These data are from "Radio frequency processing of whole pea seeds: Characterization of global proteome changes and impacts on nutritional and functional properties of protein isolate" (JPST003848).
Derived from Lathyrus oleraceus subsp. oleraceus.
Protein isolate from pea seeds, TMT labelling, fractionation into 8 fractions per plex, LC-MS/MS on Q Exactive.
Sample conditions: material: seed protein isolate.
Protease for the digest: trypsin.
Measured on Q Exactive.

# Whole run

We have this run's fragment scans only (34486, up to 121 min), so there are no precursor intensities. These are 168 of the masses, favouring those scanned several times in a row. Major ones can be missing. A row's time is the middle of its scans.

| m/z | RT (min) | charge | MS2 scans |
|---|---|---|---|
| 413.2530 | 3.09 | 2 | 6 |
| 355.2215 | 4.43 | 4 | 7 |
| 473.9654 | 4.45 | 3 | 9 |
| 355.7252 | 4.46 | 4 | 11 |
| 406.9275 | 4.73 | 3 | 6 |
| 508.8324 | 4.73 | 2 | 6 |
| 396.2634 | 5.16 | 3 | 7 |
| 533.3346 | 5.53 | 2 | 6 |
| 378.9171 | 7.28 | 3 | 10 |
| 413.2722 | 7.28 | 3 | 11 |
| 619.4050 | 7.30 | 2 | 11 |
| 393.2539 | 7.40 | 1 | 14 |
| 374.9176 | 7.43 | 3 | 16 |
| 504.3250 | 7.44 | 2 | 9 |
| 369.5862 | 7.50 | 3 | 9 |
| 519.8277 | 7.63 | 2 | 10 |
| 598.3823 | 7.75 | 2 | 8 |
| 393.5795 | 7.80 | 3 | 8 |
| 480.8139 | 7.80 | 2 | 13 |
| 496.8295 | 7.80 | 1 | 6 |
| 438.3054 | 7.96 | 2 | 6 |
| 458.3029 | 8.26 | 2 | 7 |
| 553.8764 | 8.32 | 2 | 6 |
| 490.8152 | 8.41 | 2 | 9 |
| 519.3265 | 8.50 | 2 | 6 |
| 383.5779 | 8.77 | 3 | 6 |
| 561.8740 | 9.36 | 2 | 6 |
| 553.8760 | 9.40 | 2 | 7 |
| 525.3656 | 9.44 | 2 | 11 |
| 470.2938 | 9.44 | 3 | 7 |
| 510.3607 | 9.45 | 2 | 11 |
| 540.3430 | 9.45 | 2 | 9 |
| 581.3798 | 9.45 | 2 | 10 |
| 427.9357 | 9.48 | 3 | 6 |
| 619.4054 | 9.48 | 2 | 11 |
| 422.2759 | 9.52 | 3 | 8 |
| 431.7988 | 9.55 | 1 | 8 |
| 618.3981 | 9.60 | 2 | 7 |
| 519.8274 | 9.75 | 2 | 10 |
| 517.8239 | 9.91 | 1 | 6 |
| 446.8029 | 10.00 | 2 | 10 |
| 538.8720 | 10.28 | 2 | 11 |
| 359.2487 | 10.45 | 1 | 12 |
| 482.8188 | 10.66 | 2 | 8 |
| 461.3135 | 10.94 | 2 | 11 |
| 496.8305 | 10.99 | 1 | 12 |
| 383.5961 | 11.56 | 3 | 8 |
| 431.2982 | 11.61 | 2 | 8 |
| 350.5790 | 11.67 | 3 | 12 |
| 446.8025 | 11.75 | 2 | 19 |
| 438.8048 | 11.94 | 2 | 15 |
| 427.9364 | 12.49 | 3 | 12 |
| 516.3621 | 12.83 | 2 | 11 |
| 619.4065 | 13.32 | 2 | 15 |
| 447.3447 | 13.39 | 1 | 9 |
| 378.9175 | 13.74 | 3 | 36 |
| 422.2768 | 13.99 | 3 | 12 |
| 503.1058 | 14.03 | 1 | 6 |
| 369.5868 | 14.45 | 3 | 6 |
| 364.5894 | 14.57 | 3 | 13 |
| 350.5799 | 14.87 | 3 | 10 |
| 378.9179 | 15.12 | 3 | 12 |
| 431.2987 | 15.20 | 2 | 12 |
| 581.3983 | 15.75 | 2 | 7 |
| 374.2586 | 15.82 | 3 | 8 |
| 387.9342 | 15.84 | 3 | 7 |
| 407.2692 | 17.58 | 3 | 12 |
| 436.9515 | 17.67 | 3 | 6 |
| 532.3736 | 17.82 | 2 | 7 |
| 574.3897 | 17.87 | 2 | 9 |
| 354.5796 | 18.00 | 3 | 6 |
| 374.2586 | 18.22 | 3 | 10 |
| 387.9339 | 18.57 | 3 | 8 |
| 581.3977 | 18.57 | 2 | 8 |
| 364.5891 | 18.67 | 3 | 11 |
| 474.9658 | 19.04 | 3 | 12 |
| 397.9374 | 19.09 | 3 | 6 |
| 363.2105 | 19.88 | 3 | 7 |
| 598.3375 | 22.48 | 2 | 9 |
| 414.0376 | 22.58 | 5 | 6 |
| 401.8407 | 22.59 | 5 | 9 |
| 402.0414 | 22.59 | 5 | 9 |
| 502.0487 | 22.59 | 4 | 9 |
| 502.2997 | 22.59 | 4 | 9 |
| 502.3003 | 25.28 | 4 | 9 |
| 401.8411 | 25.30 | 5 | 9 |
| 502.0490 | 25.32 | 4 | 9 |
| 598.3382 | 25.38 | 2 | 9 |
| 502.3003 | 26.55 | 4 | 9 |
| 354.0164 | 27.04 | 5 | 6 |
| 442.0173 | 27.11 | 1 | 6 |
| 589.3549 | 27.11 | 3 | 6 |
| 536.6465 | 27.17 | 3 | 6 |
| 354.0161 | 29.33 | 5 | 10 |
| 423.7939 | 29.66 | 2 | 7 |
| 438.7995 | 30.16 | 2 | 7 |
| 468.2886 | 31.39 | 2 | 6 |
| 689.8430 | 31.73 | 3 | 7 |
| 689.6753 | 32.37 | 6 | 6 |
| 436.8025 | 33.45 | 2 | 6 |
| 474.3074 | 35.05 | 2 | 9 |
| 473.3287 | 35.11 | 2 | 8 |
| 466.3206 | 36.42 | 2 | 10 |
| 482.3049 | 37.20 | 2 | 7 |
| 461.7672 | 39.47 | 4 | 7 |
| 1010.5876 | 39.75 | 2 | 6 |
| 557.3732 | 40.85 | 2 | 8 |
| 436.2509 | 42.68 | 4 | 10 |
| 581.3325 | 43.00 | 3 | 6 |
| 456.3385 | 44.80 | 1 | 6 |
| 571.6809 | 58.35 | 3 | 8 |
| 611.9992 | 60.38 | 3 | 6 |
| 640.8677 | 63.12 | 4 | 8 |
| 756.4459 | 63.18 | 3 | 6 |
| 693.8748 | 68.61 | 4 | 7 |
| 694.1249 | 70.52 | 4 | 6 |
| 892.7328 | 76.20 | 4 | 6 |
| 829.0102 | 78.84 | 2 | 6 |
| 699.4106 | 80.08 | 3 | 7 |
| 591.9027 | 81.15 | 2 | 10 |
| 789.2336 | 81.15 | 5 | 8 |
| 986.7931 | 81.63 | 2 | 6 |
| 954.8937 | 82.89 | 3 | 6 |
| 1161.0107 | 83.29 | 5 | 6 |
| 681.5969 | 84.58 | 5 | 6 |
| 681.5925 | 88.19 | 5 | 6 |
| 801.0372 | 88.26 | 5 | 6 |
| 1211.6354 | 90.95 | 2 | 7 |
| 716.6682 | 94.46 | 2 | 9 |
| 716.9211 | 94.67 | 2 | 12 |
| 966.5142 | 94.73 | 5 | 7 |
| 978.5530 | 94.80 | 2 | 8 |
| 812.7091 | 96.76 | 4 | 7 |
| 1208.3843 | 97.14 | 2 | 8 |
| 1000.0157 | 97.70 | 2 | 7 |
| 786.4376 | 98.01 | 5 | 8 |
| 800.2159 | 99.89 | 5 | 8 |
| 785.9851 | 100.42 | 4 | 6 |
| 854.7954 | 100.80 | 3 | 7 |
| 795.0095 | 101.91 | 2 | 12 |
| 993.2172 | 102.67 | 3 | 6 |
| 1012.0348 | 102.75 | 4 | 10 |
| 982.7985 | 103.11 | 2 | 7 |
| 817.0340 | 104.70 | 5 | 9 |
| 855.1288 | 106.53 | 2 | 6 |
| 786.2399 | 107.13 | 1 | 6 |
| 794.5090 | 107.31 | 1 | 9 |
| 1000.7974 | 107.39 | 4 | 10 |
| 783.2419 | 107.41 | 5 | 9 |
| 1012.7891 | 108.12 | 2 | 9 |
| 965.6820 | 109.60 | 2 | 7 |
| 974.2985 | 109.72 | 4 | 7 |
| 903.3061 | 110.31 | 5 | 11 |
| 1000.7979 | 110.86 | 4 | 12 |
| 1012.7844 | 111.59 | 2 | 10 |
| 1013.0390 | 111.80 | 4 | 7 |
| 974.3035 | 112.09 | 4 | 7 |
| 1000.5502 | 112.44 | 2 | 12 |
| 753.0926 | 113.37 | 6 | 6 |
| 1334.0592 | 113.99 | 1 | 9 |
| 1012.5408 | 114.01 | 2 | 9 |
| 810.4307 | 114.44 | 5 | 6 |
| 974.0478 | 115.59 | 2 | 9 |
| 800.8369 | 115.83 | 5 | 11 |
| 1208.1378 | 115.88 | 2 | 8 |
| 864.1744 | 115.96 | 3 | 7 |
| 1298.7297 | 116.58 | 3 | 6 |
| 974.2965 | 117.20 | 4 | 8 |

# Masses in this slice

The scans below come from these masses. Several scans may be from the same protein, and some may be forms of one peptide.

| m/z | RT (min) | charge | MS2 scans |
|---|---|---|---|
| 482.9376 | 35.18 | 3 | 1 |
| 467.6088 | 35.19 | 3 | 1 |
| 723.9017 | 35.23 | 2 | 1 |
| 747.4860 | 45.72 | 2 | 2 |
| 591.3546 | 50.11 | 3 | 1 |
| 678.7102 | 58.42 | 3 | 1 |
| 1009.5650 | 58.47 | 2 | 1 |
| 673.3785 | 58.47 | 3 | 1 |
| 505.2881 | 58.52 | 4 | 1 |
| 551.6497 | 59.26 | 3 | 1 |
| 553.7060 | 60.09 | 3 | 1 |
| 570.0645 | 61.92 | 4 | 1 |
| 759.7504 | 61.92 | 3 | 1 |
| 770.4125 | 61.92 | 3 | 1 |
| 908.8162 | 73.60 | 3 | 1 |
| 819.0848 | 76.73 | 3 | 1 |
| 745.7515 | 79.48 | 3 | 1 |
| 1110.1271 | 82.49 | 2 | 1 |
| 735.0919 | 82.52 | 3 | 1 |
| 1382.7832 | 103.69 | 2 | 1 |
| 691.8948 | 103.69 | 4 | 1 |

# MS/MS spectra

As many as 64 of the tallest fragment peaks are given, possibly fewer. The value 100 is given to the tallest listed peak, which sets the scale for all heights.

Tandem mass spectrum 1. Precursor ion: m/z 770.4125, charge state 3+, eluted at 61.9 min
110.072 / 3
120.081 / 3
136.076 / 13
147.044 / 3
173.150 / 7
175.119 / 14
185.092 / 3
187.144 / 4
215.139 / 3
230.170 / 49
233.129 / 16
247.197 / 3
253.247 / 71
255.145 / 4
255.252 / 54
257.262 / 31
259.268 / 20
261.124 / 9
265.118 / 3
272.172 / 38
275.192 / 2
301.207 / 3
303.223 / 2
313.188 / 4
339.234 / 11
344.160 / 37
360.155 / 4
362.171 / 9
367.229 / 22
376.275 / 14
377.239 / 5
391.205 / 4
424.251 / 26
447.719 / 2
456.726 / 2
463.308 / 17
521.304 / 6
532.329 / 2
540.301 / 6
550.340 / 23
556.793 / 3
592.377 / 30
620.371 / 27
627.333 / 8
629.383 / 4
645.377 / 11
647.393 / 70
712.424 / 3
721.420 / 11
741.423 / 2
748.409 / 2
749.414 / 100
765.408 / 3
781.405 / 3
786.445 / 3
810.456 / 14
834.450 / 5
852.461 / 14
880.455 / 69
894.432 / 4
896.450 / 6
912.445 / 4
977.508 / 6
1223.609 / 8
Sequence: (+229.16)-HGPVEM(+31.99)PYTLLYPSSK(+229.16) - medium, 70%
Interpreted peaks: imm(H) at 110.072; imm(Y) at 136.076; PS internal at 185.092; TL-CO internal at 187.144; TL internal at 215.139; cleaved tag at 230.170; PY-CO internal at 233.129; PY internal at 261.124; YT internal at 265.118; a1 at 339.234; PYT-H2O internal at 344.160; PYT internal at 362.171; b1 at 367.229; y1 at 376.275; b2 at 424.251; b6-H2O^2+ at 447.719; b6^2+ at 456.726; y2 at 463.308; b3 at 521.304; y3-H2O at 532.329; y3 at 550.340; a4 at 592.377; b4 at 620.371; y4-H2O at 629.383; y4 at 647.393; a5 at 721.420; b5 at 749.414; y5 at 810.456; b13^2+ at 880.455; b6-H2O at 894.432; b6 at 912.445

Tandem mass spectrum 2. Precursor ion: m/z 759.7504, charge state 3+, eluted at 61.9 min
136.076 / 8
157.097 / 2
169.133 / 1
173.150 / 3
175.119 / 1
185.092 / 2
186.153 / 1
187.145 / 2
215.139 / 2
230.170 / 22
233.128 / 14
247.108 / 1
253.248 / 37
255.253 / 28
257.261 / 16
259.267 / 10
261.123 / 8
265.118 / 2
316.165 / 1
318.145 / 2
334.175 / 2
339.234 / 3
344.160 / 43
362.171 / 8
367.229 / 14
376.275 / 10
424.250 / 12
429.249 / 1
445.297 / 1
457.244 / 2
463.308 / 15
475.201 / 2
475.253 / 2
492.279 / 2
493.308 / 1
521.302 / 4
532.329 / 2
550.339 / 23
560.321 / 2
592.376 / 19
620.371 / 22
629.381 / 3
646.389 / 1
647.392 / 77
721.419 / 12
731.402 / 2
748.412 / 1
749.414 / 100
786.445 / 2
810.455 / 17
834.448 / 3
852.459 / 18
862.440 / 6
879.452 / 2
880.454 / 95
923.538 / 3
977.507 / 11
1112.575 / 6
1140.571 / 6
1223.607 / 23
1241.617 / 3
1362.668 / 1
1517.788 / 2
Sequence: (+229.16)-HGPVEMPYTLLYPSSK(+229.16) - high, 99%
Interpreted peaks: imm(Y) at 136.076; PS-CO internal at 157.097; PS internal at 185.092; TL-CO internal at 187.145; TL internal at 215.139; cleaved tag at 230.170; PY-CO internal at 233.128; YT-H2O internal at 247.108; PY internal at 261.123; YT internal at 265.118; a1 at 339.234; PYT-H2O internal at 344.160; PYT internal at 362.171; b1 at 367.229; y1 at 376.275; b2 at 424.250; y2-H2O at 445.297; y2 at 463.308; PYTL internal at 475.253; a3 at 493.308; b3 at 521.302; y3-H2O at 532.329; y3 at 550.339; a4 at 592.376; b4 at 620.371; y4-H2O at 629.381; y4 at 647.392; a5 at 721.419; b5-H2O at 731.402; b5 at 749.414; y5 at 810.455; a6 at 852.459; b6-H2O at 862.440; b6 at 880.454; y6 at 923.538; b7 at 977.507; a8 at 1112.575; b8 at 1140.571; b9-H2O at 1223.607; b9 at 1241.617

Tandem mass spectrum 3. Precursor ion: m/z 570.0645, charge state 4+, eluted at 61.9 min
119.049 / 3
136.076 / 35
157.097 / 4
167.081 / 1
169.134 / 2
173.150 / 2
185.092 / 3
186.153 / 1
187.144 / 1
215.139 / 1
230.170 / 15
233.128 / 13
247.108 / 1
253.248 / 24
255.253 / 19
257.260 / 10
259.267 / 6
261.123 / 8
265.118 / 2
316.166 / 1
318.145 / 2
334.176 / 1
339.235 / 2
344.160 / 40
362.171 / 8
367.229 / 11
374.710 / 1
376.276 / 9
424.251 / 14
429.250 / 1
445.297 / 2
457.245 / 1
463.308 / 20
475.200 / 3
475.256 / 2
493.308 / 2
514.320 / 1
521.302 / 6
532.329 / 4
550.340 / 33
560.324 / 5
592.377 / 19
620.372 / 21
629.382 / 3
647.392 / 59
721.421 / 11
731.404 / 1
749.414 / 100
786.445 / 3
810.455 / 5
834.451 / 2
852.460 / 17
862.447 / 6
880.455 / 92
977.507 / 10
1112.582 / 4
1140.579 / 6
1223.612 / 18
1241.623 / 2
Same neutral mass as scan 2, at another charge and at about the same time. Shared peaks include that scan's b7, b8, b9, y1, y2, y3, y4 and y5.
Sequence: (+229.16)-HGPVEMPYTLLYPSSK(+229.16) - high, 99%
Interpreted peaks: imm(Y) at 136.076; PS-CO internal at 157.097; PS-H2O internal at 167.081; PS internal at 185.092; TL-CO internal at 187.144; TL internal at 215.139; cleaved tag at 230.170; PY-CO internal at 233.128; YT-H2O internal at 247.108; PY internal at 261.123; YT internal at 265.118; a1 at 339.235; PYT-H2O internal at 344.160; PYT internal at 362.171; b1 at 367.229; y1 at 376.276; b2 at 424.251; y2-H2O at 445.297; y2 at 463.308; PYTL internal at 475.256; a3 at 493.308; b3 at 521.302; y3-H2O at 532.329; y3 at 550.340; a4 at 592.377; b4 at 620.372; y4-H2O at 629.382; y4 at 647.392; a5 at 721.421; b5-H2O at 731.404; b5 at 749.414; y5 at 810.455; a6 at 852.460; b6-H2O at 862.447; b6 at 880.455; b7 at 977.507; a8 at 1112.582; b8 at 1140.579; b9-H2O at 1223.612; b9 at 1241.623

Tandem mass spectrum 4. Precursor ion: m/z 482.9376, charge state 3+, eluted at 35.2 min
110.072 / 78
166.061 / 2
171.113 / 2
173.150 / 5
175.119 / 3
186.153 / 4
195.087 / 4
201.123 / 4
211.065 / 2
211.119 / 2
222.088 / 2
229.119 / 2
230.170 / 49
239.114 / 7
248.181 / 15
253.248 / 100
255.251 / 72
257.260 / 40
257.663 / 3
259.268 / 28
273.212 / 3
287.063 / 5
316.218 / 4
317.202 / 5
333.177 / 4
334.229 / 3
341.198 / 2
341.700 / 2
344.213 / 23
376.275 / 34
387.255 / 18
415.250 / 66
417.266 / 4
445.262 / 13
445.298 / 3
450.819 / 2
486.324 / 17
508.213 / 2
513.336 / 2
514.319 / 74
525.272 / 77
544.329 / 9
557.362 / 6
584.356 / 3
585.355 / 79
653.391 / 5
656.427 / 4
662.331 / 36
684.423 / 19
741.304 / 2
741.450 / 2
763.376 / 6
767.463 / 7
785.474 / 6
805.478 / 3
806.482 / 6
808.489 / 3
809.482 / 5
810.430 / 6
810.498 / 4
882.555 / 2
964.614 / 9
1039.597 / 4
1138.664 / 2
Sequence: [+229.1629]-NAVAVTHC[+45.9877]K[+229.1629] - fairly high, 90%
Interpreted peaks: imm(H) at 110.072; AV internal at 171.113; VT internal at 201.123; TH-CO internal at 211.119; cleaved tag at 230.170; TH internal at 239.114; HC[+45.9877] internal at 287.063; a1 at 316.218; b1 at 344.213; y1 at 376.275; a2 at 387.255; b2 at 415.250; a3 at 486.324; b3 at 514.319; y2 at 525.272; a4 at 557.362; b4 at 585.355; a5 at 656.427; y3 at 662.331; b5 at 684.423; y4 at 763.376; b6-H2O at 767.463; b6 at 785.474

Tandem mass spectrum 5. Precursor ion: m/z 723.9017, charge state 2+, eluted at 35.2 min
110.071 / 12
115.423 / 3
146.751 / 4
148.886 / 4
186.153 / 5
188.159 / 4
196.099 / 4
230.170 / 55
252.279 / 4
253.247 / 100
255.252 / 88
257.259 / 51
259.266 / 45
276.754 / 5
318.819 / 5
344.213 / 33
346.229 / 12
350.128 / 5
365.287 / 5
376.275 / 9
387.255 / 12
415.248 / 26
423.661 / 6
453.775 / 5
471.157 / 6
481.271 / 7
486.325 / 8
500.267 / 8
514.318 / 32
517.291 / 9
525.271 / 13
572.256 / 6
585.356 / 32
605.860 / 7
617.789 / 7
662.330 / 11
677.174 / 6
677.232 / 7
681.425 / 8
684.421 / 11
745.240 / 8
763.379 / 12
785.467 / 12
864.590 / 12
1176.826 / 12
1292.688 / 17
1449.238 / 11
Same neutral mass as scan 4, in a different charge state and at about the same time. Recurring here: that scan's b3, b4, b5, b6, y1, y2, y3 and y4.
Sequence: [+229.1629]-NAVAVTHC[+45.9877]K[+229.1629] - fairly high, 90%
Interpreted peaks: imm(H) at 110.071; cleaved tag at 230.170; b1 at 344.213; y1 at 376.275; a2 at 387.255; b2 at 415.248; a3 at 486.325; b3 at 514.318; y2 at 525.271; b4 at 585.356; y3 at 662.330; b5 at 684.421; y4 at 763.379; b6 at 785.467

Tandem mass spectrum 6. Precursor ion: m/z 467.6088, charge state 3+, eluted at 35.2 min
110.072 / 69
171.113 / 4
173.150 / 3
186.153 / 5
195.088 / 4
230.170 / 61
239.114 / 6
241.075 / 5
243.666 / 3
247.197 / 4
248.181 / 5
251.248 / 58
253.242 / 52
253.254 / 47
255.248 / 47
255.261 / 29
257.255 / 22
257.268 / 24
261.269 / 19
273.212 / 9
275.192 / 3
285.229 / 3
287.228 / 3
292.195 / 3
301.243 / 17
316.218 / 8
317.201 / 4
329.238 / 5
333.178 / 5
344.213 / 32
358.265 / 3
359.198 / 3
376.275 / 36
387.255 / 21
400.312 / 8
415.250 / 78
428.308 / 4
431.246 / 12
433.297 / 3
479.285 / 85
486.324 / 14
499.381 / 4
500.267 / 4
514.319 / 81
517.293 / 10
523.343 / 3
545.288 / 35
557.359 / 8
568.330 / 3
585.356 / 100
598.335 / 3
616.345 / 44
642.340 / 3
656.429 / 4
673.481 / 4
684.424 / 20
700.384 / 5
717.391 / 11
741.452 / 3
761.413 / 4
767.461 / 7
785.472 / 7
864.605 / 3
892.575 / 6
Relative to scan 5, the neutral mass is about 45.98 Da lighter. The peaks in common include scan 5's b1, b2, b3, b4, b5, b6 and y1. Shifted by that mass: that scan's y2 to 479.285, y3 to 616.345, y4 to 717.391.
Sequence: [+229.1629]-NAVAVTHCK[+229.1629] - fairly high, 90%
Interpreted peaks: imm(H) at 110.072; AV internal at 171.113; cleaved tag at 230.170; TH internal at 239.114; HC internal at 241.075; a1 at 316.218; b1 at 344.213; y1-H2O at 358.265; y4^2+ at 359.198; y1 at 376.275; a2 at 387.255; b2 at 415.250; y2 at 479.285; a3 at 486.324; b3 at 514.319; a4 at 557.359; b4-NH3 at 568.330; b4 at 585.356; y3-H2O at 598.335; y3 at 616.345; a5 at 656.429; b5 at 684.424; y4 at 717.391; b6-H2O at 767.461; b6 at 785.472

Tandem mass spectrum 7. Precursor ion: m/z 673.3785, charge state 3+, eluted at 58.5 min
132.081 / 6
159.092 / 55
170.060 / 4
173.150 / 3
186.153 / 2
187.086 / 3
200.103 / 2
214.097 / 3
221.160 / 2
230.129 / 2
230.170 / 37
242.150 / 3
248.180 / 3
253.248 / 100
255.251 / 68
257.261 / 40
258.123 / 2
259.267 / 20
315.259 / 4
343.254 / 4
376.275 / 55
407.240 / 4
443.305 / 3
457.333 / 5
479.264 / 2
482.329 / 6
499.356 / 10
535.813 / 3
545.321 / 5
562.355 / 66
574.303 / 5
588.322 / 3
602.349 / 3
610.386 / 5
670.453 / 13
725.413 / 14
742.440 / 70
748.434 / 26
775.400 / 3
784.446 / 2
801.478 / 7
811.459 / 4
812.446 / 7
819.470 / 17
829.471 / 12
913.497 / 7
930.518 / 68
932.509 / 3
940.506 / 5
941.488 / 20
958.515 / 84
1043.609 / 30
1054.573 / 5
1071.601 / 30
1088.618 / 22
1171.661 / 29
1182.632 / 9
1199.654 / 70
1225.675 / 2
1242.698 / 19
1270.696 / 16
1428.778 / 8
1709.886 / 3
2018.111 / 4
Sequence: (+229.16)-LRQDSELQAWWK(+229.16) - high, 99%
Interpreted peaks: imm(W) at 159.092; QA internal at 200.103; AW-CO internal at 230.129; cleaved tag at 230.170; LQ internal at 242.150; AW internal at 258.123; a1 at 315.259; b1 at 343.254; y1 at 376.275; b2-NH3 at 482.329; b2 at 499.356; y2 at 562.355; b3-NH3 at 610.386; b4-NH3 at 725.413; b4 at 742.440; y3 at 748.434; a5 at 801.478; b5-H2O at 811.459; b5-NH3 at 812.446; y4 at 819.470; b5 at 829.471; a6 at 930.518; b6-H2O at 940.506; b6-NH3 at 941.488; b6 at 958.515; a7 at 1043.609; b7-NH3 at 1054.573; b7 at 1071.601; a8 at 1171.661; b8-NH3 at 1182.632; b8 at 1199.654; a9 at 1242.698; b9 at 1270.696; p at 2018.111

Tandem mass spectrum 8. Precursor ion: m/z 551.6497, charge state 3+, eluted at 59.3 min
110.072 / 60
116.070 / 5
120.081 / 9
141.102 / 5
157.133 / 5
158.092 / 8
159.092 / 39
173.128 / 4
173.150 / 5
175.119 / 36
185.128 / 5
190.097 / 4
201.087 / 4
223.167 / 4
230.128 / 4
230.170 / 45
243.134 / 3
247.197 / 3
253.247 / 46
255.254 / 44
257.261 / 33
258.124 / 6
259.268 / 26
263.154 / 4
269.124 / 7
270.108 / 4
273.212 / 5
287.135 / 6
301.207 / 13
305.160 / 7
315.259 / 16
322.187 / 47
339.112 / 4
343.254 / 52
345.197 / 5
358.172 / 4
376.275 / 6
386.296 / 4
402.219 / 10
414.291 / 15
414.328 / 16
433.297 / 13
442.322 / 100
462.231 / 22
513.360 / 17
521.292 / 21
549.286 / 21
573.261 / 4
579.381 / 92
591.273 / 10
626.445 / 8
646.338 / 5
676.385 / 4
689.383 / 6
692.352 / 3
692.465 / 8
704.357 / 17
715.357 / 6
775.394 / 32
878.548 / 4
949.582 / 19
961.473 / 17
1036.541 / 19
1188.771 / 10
Sequence: (+229.16)-LVHLWALESAER - high, 99%
Interpreted peaks: imm(H) at 110.072; AL-CO internal at 157.133; y1-NH3 at 158.092; imm(W) at 159.092; y1 at 175.119; AL internal at 185.128; AE internal at 201.087; WA-CO internal at 230.128; cleaved tag at 230.170; LE internal at 243.134; WA internal at 258.124; y2-NH3 at 287.135; a1 at 315.259; b1 at 343.254; y3-NH3 at 358.172; a2 at 414.328; b2 at 442.322; y4 at 462.231; y5-H2O at 573.261; b3 at 579.381; y5 at 591.273; b4 at 692.465; y6 at 704.357; y7 at 775.394; b5 at 878.548; b6 at 949.582; y8 at 961.473

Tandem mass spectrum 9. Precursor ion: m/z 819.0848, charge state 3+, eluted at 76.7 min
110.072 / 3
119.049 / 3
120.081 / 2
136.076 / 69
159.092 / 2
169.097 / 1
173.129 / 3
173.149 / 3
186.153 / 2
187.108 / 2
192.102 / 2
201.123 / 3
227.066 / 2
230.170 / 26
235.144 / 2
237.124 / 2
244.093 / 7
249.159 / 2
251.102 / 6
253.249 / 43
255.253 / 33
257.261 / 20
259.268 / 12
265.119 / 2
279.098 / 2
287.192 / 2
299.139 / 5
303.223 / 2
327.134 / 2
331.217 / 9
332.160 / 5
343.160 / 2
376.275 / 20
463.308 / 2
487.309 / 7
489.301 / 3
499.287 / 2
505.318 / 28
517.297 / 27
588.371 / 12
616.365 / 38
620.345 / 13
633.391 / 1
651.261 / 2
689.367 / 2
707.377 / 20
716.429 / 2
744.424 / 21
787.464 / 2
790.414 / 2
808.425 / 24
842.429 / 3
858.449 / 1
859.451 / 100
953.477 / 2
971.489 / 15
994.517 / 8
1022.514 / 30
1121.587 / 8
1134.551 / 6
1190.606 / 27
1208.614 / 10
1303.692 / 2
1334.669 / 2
Sequence: (+229.16)-TWVQDYVSLYYTSDEK(+229.16) - high, 99%
Interpreted peaks: imm(Y) at 136.076; imm(W) at 159.092; VS-H2O internal at 169.097; SL-CO internal at 173.129; VS internal at 187.108; SL internal at 201.123; cleaved tag at 230.170; YT-CO internal at 237.124; QD internal at 244.093; DY-CO internal at 251.102; YT internal at 265.119; DY internal at 279.098; YY-CO internal at 299.139; a1 at 303.223; YY internal at 327.134; b1 at 331.217; VQD internal at 343.160; y1 at 376.275; y2-H2O at 487.309; a2 at 489.301; b2-H2O at 499.287; y2 at 505.318; b2 at 517.297; a3 at 588.371; b3 at 616.365; y3 at 620.345; y4-H2O at 689.367; y4 at 707.377; a4 at 716.429; b4 at 744.424; y5-H2O at 790.414; y5 at 808.425; b5-NH3 at 842.429; b5 at 859.451; y6-H2O at 953.477; y6 at 971.489; a6 at 994.517; b6 at 1022.514; b7 at 1121.587; y7 at 1134.551; b8-H2O at 1190.606; b8 at 1208.614; b9-H2O at 1303.692; y9 at 1334.669

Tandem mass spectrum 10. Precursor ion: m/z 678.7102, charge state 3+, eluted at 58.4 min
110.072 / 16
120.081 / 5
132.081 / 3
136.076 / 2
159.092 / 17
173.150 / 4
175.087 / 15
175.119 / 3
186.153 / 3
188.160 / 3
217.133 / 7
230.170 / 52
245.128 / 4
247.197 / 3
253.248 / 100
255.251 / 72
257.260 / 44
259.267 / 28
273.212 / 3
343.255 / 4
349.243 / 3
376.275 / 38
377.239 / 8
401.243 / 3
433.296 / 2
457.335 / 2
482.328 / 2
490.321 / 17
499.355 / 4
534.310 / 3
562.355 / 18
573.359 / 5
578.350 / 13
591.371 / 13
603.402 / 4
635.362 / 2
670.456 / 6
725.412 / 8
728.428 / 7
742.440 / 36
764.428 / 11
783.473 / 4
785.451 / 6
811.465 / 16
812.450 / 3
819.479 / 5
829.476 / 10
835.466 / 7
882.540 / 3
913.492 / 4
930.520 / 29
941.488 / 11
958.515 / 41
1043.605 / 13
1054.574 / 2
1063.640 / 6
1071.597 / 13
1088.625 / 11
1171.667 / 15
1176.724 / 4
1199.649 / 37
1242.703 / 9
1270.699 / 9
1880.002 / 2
Sequence: (+229.16)-LRQDSELQAWW(+15.99)K(+229.16) - very low, 35%; or (+229.16)-LRQDSELQAW(+15.99)WK(+229.16) - very low, 35%
The peaks do not settle the modification site.
Interpreted peaks, taking the likeliest candidate: imm(W) at 159.092; cleaved tag at 230.170; b1 at 343.255; y1 at 376.275; b2-NH3 at 482.328; b2 at 499.355; y2 at 578.350; b4-NH3 at 725.412; b4 at 742.440; y3 at 764.428; b5-H2O at 811.465; b5-NH3 at 812.450; b5 at 829.476; y4 at 835.466; a6 at 930.520; b6-NH3 at 941.488; b6 at 958.515; a7 at 1043.605; b7-NH3 at 1054.574; b7 at 1071.597; a8 at 1171.667; b8 at 1199.649; a9 at 1242.703; b9 at 1270.699

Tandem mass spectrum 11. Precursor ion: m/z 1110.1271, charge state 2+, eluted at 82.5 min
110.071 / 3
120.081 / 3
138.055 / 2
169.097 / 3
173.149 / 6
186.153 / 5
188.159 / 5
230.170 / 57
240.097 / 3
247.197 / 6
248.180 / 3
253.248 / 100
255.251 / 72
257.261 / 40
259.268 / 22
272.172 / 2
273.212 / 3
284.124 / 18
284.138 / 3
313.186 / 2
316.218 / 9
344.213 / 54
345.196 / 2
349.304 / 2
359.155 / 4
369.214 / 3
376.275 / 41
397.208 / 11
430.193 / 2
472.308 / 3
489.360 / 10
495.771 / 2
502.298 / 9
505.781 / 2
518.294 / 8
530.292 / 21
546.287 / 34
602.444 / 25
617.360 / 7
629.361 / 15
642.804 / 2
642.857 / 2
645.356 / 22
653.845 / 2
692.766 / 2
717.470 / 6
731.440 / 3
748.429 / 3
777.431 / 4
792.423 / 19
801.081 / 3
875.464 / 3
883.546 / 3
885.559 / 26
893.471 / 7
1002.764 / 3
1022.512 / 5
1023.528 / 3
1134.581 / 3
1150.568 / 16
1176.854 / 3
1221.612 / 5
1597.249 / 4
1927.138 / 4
Sequence: (+229.16)-NW(+15.99)VFTEQALPADLIK(+229.16) - medium, 70%
Interpreted peaks: imm(F) at 120.081; cleaved tag at 230.170; PAD internal at 284.124; QAL internal at 313.186; a1 at 316.218; b1 at 344.213; TEQ internal at 359.155; y1 at 376.275; LPAD internal at 397.208; TEQA internal at 430.193; y2 at 489.360; a2 at 518.294; b2 at 546.287; y3 at 602.444; a3 at 617.360; b3 at 645.356; y4 at 717.470; b4 at 792.423; b5-H2O at 875.464; y6 at 885.559; b5 at 893.471; b6 at 1022.512; b7 at 1150.568; b8 at 1221.612

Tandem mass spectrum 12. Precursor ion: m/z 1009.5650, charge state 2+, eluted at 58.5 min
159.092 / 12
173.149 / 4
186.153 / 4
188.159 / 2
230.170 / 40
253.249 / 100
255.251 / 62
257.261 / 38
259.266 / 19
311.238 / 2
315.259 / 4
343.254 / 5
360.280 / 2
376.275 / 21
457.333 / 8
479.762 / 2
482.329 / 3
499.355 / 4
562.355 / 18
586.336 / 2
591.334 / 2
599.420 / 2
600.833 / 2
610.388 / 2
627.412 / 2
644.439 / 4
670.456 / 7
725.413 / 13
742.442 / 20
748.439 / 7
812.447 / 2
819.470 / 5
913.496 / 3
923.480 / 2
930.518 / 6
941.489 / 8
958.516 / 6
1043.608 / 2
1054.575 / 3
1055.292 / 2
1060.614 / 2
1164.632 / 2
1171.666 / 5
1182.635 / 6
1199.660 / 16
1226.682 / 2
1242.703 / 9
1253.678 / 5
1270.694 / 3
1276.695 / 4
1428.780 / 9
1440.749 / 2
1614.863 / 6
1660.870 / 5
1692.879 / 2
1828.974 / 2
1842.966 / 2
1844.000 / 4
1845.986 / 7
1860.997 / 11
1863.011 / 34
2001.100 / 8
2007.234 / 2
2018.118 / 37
The same neutral mass as scan 7, at another charge and at about the same time. Recurring here: that scan's b4, b6, b8, b9, y1, y2, y3 and y4.
Sequence: (+229.16)-LRQDSELQAWWK(+229.16) - high, 99%
Interpreted peaks: imm(W) at 159.092; cleaved tag at 230.170; a1 at 315.259; b1 at 343.254; y1 at 376.275; b6^2+ at 479.762; b2-NH3 at 482.329; b2 at 499.355; y2 at 562.355; a3 at 599.420; b3-NH3 at 610.388; b3 at 627.412; b4-NH3 at 725.413; b4 at 742.442; y3 at 748.439; b5-NH3 at 812.447; y4 at 819.470; a6 at 930.518; b6-NH3 at 941.489; b6 at 958.516; b7-NH3 at 1054.575; y6 at 1060.614; a8 at 1171.666; b8-NH3 at 1182.635; b8 at 1199.660; a9 at 1242.703; b9-NH3 at 1253.678; b9 at 1270.694; y8 at 1276.695; p at 2018.118

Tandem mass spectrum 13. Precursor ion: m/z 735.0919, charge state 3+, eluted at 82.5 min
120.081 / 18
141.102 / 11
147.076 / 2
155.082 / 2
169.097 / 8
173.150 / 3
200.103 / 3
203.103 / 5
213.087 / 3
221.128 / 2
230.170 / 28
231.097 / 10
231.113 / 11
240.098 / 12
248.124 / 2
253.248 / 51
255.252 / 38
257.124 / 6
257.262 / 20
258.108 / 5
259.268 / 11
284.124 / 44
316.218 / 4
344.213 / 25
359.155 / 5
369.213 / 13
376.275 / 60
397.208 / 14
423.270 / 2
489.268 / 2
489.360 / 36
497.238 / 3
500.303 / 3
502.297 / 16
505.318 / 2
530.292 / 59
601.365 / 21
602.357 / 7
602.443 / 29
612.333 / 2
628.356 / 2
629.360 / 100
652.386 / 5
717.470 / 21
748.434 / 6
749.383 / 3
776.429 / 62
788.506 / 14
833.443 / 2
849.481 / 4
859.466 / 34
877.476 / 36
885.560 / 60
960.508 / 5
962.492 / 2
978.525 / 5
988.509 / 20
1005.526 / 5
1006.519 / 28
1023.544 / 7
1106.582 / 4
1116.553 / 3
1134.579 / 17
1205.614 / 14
Sequence: (+229.16)-NWVFTEQALPADLIK(+229.16) - high, 99%
Interpreted peaks: imm(F) at 120.081; PA-CO internal at 141.102; PA internal at 169.097; QA internal at 200.103; TE-CO internal at 203.103; TE-H2O internal at 213.087; cleaved tag at 230.170; TE internal at 231.097; EQ-H2O internal at 240.098; EQ internal at 258.108; PAD internal at 284.124; a1 at 316.218; b1 at 344.213; TEQ internal at 359.155; y1 at 376.275; LPAD internal at 397.208; y2 at 489.360; a2 at 502.297; b2 at 530.292; a3 at 601.365; y3 at 602.443; b3-NH3 at 612.333; b3 at 629.360; y4 at 717.470; a4 at 748.434; b4 at 776.429; y5 at 788.506; a5 at 849.481; b5-H2O at 859.466; b5 at 877.476; y6 at 885.560; a6 at 978.525; b6-H2O at 988.509; b6 at 1006.519; a7 at 1106.582; b7 at 1134.579; b8 at 1205.614
Likely interfering peptide: (+229.16)-AMGIM(+15.99)NSFINDIFEK(+229.16) (3+, m/z 735.39): b3 at 489.268; y2 at 505.318; b4 at 602.357; y3 at 652.386; b5 at 749.383

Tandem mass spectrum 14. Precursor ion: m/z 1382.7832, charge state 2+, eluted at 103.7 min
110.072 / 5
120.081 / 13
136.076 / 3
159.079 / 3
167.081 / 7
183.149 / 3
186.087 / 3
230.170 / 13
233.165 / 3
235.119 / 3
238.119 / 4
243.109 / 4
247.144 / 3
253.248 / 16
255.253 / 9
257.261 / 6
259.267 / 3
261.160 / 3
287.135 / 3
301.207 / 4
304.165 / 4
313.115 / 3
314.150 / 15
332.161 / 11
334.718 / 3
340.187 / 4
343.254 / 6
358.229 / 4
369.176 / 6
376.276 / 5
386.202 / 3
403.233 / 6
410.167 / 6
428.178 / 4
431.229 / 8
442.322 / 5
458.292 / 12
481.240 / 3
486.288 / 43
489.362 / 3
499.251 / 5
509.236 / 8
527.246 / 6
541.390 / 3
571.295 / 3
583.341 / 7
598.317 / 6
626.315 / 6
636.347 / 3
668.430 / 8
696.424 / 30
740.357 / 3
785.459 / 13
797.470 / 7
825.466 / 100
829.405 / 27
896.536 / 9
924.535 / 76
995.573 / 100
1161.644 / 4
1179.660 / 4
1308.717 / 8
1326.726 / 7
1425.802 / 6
Sequence: (+229.16)-LVVEDYPYAVDGLEIWAIIK(+229.16) - fairly high, 90%
Interpreted peaks: imm(Y) at 136.076; cleaved tag at 230.170; b1 at 343.254; y1 at 376.276; b2 at 442.322; y2 at 489.362; b3 at 541.390; b5 at 785.459

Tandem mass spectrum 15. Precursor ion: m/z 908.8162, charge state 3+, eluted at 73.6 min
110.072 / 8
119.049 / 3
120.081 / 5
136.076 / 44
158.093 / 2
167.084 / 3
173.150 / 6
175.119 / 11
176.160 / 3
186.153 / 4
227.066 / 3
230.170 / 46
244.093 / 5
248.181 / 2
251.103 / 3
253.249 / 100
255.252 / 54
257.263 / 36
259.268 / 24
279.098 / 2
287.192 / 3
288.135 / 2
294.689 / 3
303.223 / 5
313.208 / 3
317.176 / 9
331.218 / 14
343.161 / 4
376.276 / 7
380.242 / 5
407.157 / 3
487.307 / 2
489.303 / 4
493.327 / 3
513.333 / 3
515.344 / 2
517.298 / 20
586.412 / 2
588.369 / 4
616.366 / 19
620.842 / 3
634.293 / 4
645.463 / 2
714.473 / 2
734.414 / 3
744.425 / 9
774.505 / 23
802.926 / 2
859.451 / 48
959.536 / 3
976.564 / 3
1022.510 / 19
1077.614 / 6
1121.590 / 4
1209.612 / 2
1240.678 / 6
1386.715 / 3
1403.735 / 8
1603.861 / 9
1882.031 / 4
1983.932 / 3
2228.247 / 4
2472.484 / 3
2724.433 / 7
Against scan 9, this peptide measures about 269.19 Da heavier. Recurring here: that scan's b1, b2, b3, b4, b5, b6 and b7. Shifted by that mass: scan 9's y1 to 645.463 (y3 here), y2 to 774.505 (y4 here), y4 to 976.564 (y6 here), y5 to 1077.614 (y7 here), y6 to 1240.678 (y8 here).
Sequence: (+229.16)-TWVQDYVSLYYTSDEK(+229.16)LR - high, 99%
Interpreted peaks: imm(Y) at 136.076; y1-NH3 at 158.093; y1 at 175.119; cleaved tag at 230.170; QD internal at 244.093; DY-CO internal at 251.103; DY internal at 279.098; a1 at 303.223; b1 at 331.218; VQD internal at 343.161; QDY internal at 407.157; EK(+229.16) internal at 487.307; a2 at 489.303; b2 at 517.298; a3 at 588.369; b3 at 616.366; y8^2+ at 620.842; y3 at 645.463; b4 at 744.425; y4 at 774.505; b5 at 859.451; y6-NH3 at 959.536; y6 at 976.564; b6 at 1022.510; y7 at 1077.614; b7 at 1121.590; y8 at 1240.678; y9-NH3 at 1386.715; y9 at 1403.735; y11 at 1603.861; p at 2724.433

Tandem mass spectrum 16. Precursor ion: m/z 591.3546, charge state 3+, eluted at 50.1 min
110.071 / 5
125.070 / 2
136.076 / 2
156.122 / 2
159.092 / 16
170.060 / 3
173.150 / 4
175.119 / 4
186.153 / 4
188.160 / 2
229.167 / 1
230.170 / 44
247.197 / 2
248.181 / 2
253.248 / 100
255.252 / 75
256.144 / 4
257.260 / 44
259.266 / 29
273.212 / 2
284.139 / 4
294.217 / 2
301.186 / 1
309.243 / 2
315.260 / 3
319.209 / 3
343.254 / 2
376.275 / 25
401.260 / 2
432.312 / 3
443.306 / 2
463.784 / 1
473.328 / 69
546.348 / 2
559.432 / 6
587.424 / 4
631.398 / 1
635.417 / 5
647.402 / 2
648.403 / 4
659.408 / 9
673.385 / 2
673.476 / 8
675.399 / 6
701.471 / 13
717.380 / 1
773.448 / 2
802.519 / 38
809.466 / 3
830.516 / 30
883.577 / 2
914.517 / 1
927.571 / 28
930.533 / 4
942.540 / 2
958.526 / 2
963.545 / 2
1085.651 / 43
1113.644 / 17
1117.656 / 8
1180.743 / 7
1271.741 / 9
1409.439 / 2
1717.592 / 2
Sequence: (+229.16)-K(+229.16)NEPWWPK(+229.16) - high, 99%
Interpreted peaks: imm(W) at 159.092; cleaved tag at 230.170; b1^2+ at 294.217; y1 at 376.275; y2 at 473.328; a1 at 559.432; b1 at 587.424; y3 at 659.408; a2 at 673.476; b2 at 701.471; a3 at 802.519; b3 at 830.516; b4 at 927.571; y5 at 942.540; a5 at 1085.651; b5 at 1113.644

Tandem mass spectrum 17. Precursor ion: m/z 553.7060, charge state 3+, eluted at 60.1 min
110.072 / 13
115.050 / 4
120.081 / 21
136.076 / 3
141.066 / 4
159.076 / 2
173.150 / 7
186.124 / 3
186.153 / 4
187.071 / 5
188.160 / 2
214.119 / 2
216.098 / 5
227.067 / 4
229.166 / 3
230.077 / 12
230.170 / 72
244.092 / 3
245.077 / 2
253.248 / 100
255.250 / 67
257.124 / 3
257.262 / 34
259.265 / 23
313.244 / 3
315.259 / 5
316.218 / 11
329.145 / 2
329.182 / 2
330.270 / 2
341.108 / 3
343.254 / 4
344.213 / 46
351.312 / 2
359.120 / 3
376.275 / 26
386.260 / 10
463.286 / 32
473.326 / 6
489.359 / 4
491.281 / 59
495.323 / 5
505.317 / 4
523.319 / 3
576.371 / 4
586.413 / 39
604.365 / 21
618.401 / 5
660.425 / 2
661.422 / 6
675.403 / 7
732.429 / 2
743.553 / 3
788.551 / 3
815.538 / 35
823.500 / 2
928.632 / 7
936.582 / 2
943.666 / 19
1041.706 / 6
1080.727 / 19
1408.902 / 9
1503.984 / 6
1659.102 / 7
Sequence: (+229.16)-LK(+229.16)DIILEK(+229.16) - fairly high, 90%
Interpreted peaks: cleaved tag at 230.170; a1 at 315.259; b1 at 343.254; y1 at 376.275; y2 at 505.317; y3 at 618.401; b3 at 815.538; b5 at 1041.706; p at 1659.102

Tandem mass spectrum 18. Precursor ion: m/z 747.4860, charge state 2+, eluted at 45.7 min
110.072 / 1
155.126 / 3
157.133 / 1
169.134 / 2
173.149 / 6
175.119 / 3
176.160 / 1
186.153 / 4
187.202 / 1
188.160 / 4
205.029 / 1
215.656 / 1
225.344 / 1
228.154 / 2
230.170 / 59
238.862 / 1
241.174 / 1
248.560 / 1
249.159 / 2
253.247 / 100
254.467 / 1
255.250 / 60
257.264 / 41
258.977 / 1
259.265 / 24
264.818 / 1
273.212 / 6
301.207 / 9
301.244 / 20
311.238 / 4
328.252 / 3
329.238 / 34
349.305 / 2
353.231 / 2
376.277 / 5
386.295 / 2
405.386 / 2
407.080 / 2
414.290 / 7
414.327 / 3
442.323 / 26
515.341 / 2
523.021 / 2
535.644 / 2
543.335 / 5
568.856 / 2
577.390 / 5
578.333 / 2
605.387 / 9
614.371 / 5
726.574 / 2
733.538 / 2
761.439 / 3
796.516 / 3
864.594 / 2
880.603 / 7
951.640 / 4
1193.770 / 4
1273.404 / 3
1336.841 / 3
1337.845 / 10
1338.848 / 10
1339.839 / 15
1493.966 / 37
Sequence: (+229.16)-ALEAFK(+229.16)K(+229.16) - fairly high, 90%
Interpreted peaks: cleaved tag at 230.170; a1 at 273.212; b1 at 301.207; y1 at 376.277; a2 at 386.295; b2 at 414.290; a3 at 515.341; b3 at 543.335; b4 at 614.371; y2 at 733.538; b5 at 761.439; y3 at 880.603; y4 at 951.640; y6 at 1193.770; p at 1493.966

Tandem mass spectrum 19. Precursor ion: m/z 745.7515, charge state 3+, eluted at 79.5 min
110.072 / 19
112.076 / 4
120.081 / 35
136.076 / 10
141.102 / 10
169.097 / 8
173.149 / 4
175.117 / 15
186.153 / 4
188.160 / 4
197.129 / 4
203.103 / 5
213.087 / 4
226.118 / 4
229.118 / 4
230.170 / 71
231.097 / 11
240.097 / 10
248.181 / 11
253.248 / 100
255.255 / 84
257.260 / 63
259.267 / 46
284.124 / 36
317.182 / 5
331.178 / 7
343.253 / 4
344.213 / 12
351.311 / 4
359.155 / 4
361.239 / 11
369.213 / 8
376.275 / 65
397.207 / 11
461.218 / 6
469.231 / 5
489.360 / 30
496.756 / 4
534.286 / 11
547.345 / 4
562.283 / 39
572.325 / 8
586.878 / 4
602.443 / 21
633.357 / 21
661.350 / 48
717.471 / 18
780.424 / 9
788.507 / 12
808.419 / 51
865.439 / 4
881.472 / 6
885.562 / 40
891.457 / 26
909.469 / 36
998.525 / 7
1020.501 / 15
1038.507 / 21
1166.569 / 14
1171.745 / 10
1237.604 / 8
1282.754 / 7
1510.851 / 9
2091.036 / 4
Relative to scan 13, the neutral mass is about 31.98 Da heavier. The peaks in common include scan 13's b1, y1, y2, y3, y4, y5 and y6. Moved by the same mass: scan 13's b2 to 562.283, b3 to 661.350, b4 to 808.419, b5 to 909.469, b6 to 1038.507.
Sequence: (+229.16)-NW(+31.99)VFTEQALPADLIK(+229.16) - fairly high, 90%
Interpreted peaks: imm(F) at 120.081; PA-CO internal at 141.102; PA internal at 169.097; TE-CO internal at 203.103; TE-H2O internal at 213.087; DL internal at 229.118; cleaved tag at 230.170; TE internal at 231.097; PAD internal at 284.124; b1 at 344.213; TEQ internal at 359.155; y1 at 376.275; LPAD internal at 397.207; y2 at 489.360; a2 at 534.286; b2 at 562.283; y3 at 602.443; a3 at 633.357; b3 at 661.350; y4 at 717.471; a4 at 780.424; y5 at 788.507; b4 at 808.419; a5 at 881.472; y6 at 885.562; b5-H2O at 891.457; b5 at 909.469; b6-H2O at 1020.501; b6 at 1038.507; b7 at 1166.569; b8 at 1237.604

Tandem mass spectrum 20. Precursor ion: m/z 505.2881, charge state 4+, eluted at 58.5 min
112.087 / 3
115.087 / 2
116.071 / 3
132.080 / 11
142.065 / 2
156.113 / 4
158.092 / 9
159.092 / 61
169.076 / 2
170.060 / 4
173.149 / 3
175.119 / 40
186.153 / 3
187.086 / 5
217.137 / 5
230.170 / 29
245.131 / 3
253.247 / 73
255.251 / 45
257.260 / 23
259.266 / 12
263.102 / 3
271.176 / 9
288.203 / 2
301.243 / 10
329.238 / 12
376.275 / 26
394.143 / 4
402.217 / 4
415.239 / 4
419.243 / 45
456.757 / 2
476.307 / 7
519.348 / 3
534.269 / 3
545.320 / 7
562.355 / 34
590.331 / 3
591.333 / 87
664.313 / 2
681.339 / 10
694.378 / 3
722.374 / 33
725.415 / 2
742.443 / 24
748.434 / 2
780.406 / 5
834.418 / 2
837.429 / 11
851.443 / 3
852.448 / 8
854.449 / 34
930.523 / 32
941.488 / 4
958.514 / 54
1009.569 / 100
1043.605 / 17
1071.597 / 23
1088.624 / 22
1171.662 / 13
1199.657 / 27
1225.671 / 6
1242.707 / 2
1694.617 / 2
The same neutral mass as scan 12, at another charge and at about the same time. The peaks in common include scan 12's b4, b6, b8, y1, y2 and y3.
Sequence: (+229.16)-LRQDSELQAWWK(+229.16) - high, 99%
Interpreted peaks: imm(R-NH3) at 112.087; imm(W) at 159.092; cleaved tag at 230.170; y1 at 376.275; b5^2+ at 415.239; y2 at 562.355; b4-NH3 at 725.415; b4 at 742.443; y3 at 748.434; a6 at 930.523; b6-NH3 at 941.488; b6 at 958.514; p^2+ at 1009.569; a7 at 1043.605; b7 at 1071.597; a8 at 1171.662; b8 at 1199.657

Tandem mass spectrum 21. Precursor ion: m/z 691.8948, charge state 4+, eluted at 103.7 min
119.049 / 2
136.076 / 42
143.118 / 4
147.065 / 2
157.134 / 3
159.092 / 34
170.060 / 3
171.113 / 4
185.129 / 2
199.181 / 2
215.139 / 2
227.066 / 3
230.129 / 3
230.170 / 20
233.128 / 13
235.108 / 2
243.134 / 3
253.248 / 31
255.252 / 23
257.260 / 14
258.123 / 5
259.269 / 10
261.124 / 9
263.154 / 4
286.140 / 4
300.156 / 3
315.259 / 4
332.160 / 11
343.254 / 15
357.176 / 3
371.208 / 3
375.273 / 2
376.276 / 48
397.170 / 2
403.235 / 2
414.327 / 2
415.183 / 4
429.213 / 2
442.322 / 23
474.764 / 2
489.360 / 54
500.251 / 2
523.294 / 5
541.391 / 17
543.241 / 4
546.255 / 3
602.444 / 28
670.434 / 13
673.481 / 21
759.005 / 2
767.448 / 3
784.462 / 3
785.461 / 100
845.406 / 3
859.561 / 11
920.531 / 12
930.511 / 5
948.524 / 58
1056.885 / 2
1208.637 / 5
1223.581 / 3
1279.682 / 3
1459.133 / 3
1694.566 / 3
Same neutral mass as scan 14, at another charge and at about the same time. Shared peaks include scan 14's b1, b2, b3, b5, y1 and y2.
Sequence: (+229.16)-LVVEDYPYAVDGLEIWAIIK(+229.16) - high, 99%
Interpreted peaks: imm(Y) at 136.076; AV-CO internal at 143.118; AI-CO internal at 157.134; imm(W) at 159.092; AV internal at 171.113; AI internal at 185.129; LE-CO internal at 215.139; WA-CO internal at 230.129; cleaved tag at 230.170; YP-CO internal at 233.128; YA internal at 235.108; LE internal at 243.134; WA internal at 258.123; YP internal at 261.124; AVD internal at 286.140; GLE internal at 300.156; a1 at 315.259; PYA internal at 332.160; b1 at 343.254; IWA internal at 371.208; y1 at 376.276; a2 at 414.327; DGLE internal at 415.183; EIW internal at 429.213; b2 at 442.322; y2 at 489.360; EIWA internal at 500.251; b3 at 541.391; PYAVD internal at 546.255; y3 at 602.444; b4 at 670.434; y4 at 673.481; b5-H2O at 767.448; b5 at 785.461; y5 at 859.561; a6 at 920.531; b6-H2O at 930.511; b6 at 948.524; b8 at 1208.637; b9 at 1279.682

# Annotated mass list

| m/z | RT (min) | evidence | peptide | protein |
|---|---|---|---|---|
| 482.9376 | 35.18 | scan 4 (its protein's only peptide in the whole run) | [+229.1629]-NAVAVTHC[+45.9877]K[+229.1629] | 40S ribosomal protein S16 (A0A9D4VFD8) (rests on one peptide) |
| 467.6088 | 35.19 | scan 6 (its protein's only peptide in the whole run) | [+229.1629]-NAVAVTHCK[+229.1629] | 40S ribosomal protein S16 (A0A9D4VFD8) (rests on one peptide) |
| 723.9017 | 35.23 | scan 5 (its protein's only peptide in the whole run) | [+229.1629]-NAVAVTHC[+45.9877]K[+229.1629] | 40S ribosomal protein S16 (A0A9D4VFD8) (rests on one peptide) |
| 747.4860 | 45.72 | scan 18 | (+229.16)-ALEAFK(+229.16)K(+229.16) | LOX1.3 |
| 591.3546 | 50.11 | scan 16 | (+229.16)-K(+229.16)NEPWWPK(+229.16) | LOX1.3 |
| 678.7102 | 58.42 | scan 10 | (+229.16)-LRQDSELQAWW(+15.99)K(+229.16) (only a guess) | LOX1.3, if the peptide is right |
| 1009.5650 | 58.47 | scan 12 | (+229.16)-LRQDSELQAWWK(+229.16) | LOX1.3 |
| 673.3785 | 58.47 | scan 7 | (+229.16)-LRQDSELQAWWK(+229.16) | LOX1.3 |
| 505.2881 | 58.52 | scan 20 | (+229.16)-LRQDSELQAWWK(+229.16) | LOX1.3 |
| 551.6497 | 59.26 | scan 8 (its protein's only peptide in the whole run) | (+229.16)-LVHLWALESAER | Annexin (A0A9D4YC37) (rests on one peptide) |
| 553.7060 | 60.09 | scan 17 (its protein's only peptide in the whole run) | (+229.16)-LK(+229.16)DIILEK(+229.16) | Auxin transport protein BIG (A0A9D4Y3L3) (rests on one peptide) |
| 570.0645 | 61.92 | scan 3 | (+229.16)-HGPVEMPYTLLYPSSK(+229.16) | LOX1.3 |
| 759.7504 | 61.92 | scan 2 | (+229.16)-HGPVEMPYTLLYPSSK(+229.16) | LOX1.3 |
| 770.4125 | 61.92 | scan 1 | (+229.16)-HGPVEM(+31.99)PYTLLYPSSK(+229.16) (uncertain) | LOX1.3, if the peptide is right |
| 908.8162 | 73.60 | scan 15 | (+229.16)-TWVQDYVSLYYTSDEK(+229.16)LR | LOX1.3 |
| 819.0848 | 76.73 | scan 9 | (+229.16)-TWVQDYVSLYYTSDEK(+229.16) | LOX1.3 |
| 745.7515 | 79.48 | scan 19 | (+229.16)-NW(+31.99)VFTEQALPADLIK(+229.16) | LOX1.3 |
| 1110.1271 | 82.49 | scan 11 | (+229.16)-NW(+15.99)VFTEQALPADLIK(+229.16) (uncertain) | LOX1.3, if the peptide is right |
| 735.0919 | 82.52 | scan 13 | (+229.16)-NWVFTEQALPADLIK(+229.16) | LOX1.3 |
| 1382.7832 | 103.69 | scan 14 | (+229.16)-LVVEDYPYAVDGLEIWAIIK(+229.16) | LOX1.3 |
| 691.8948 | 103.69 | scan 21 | (+229.16)-LVVEDYPYAVDGLEIWAIIK(+229.16) | LOX1.3 |

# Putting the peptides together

- Scans 2, 3, 7, 9, 12, 13, 14, 15, 16, 18, 19, 20 and 21: 8 peptides of Seed linoleate 9S-lipoxygenase-3 (LOX1.3, P09918). These scans cover residues 596-610, 626-673, 684-691, 801-807 and 832-847 of its 861 residues. Scans 1, 10 and 11 may belong here too.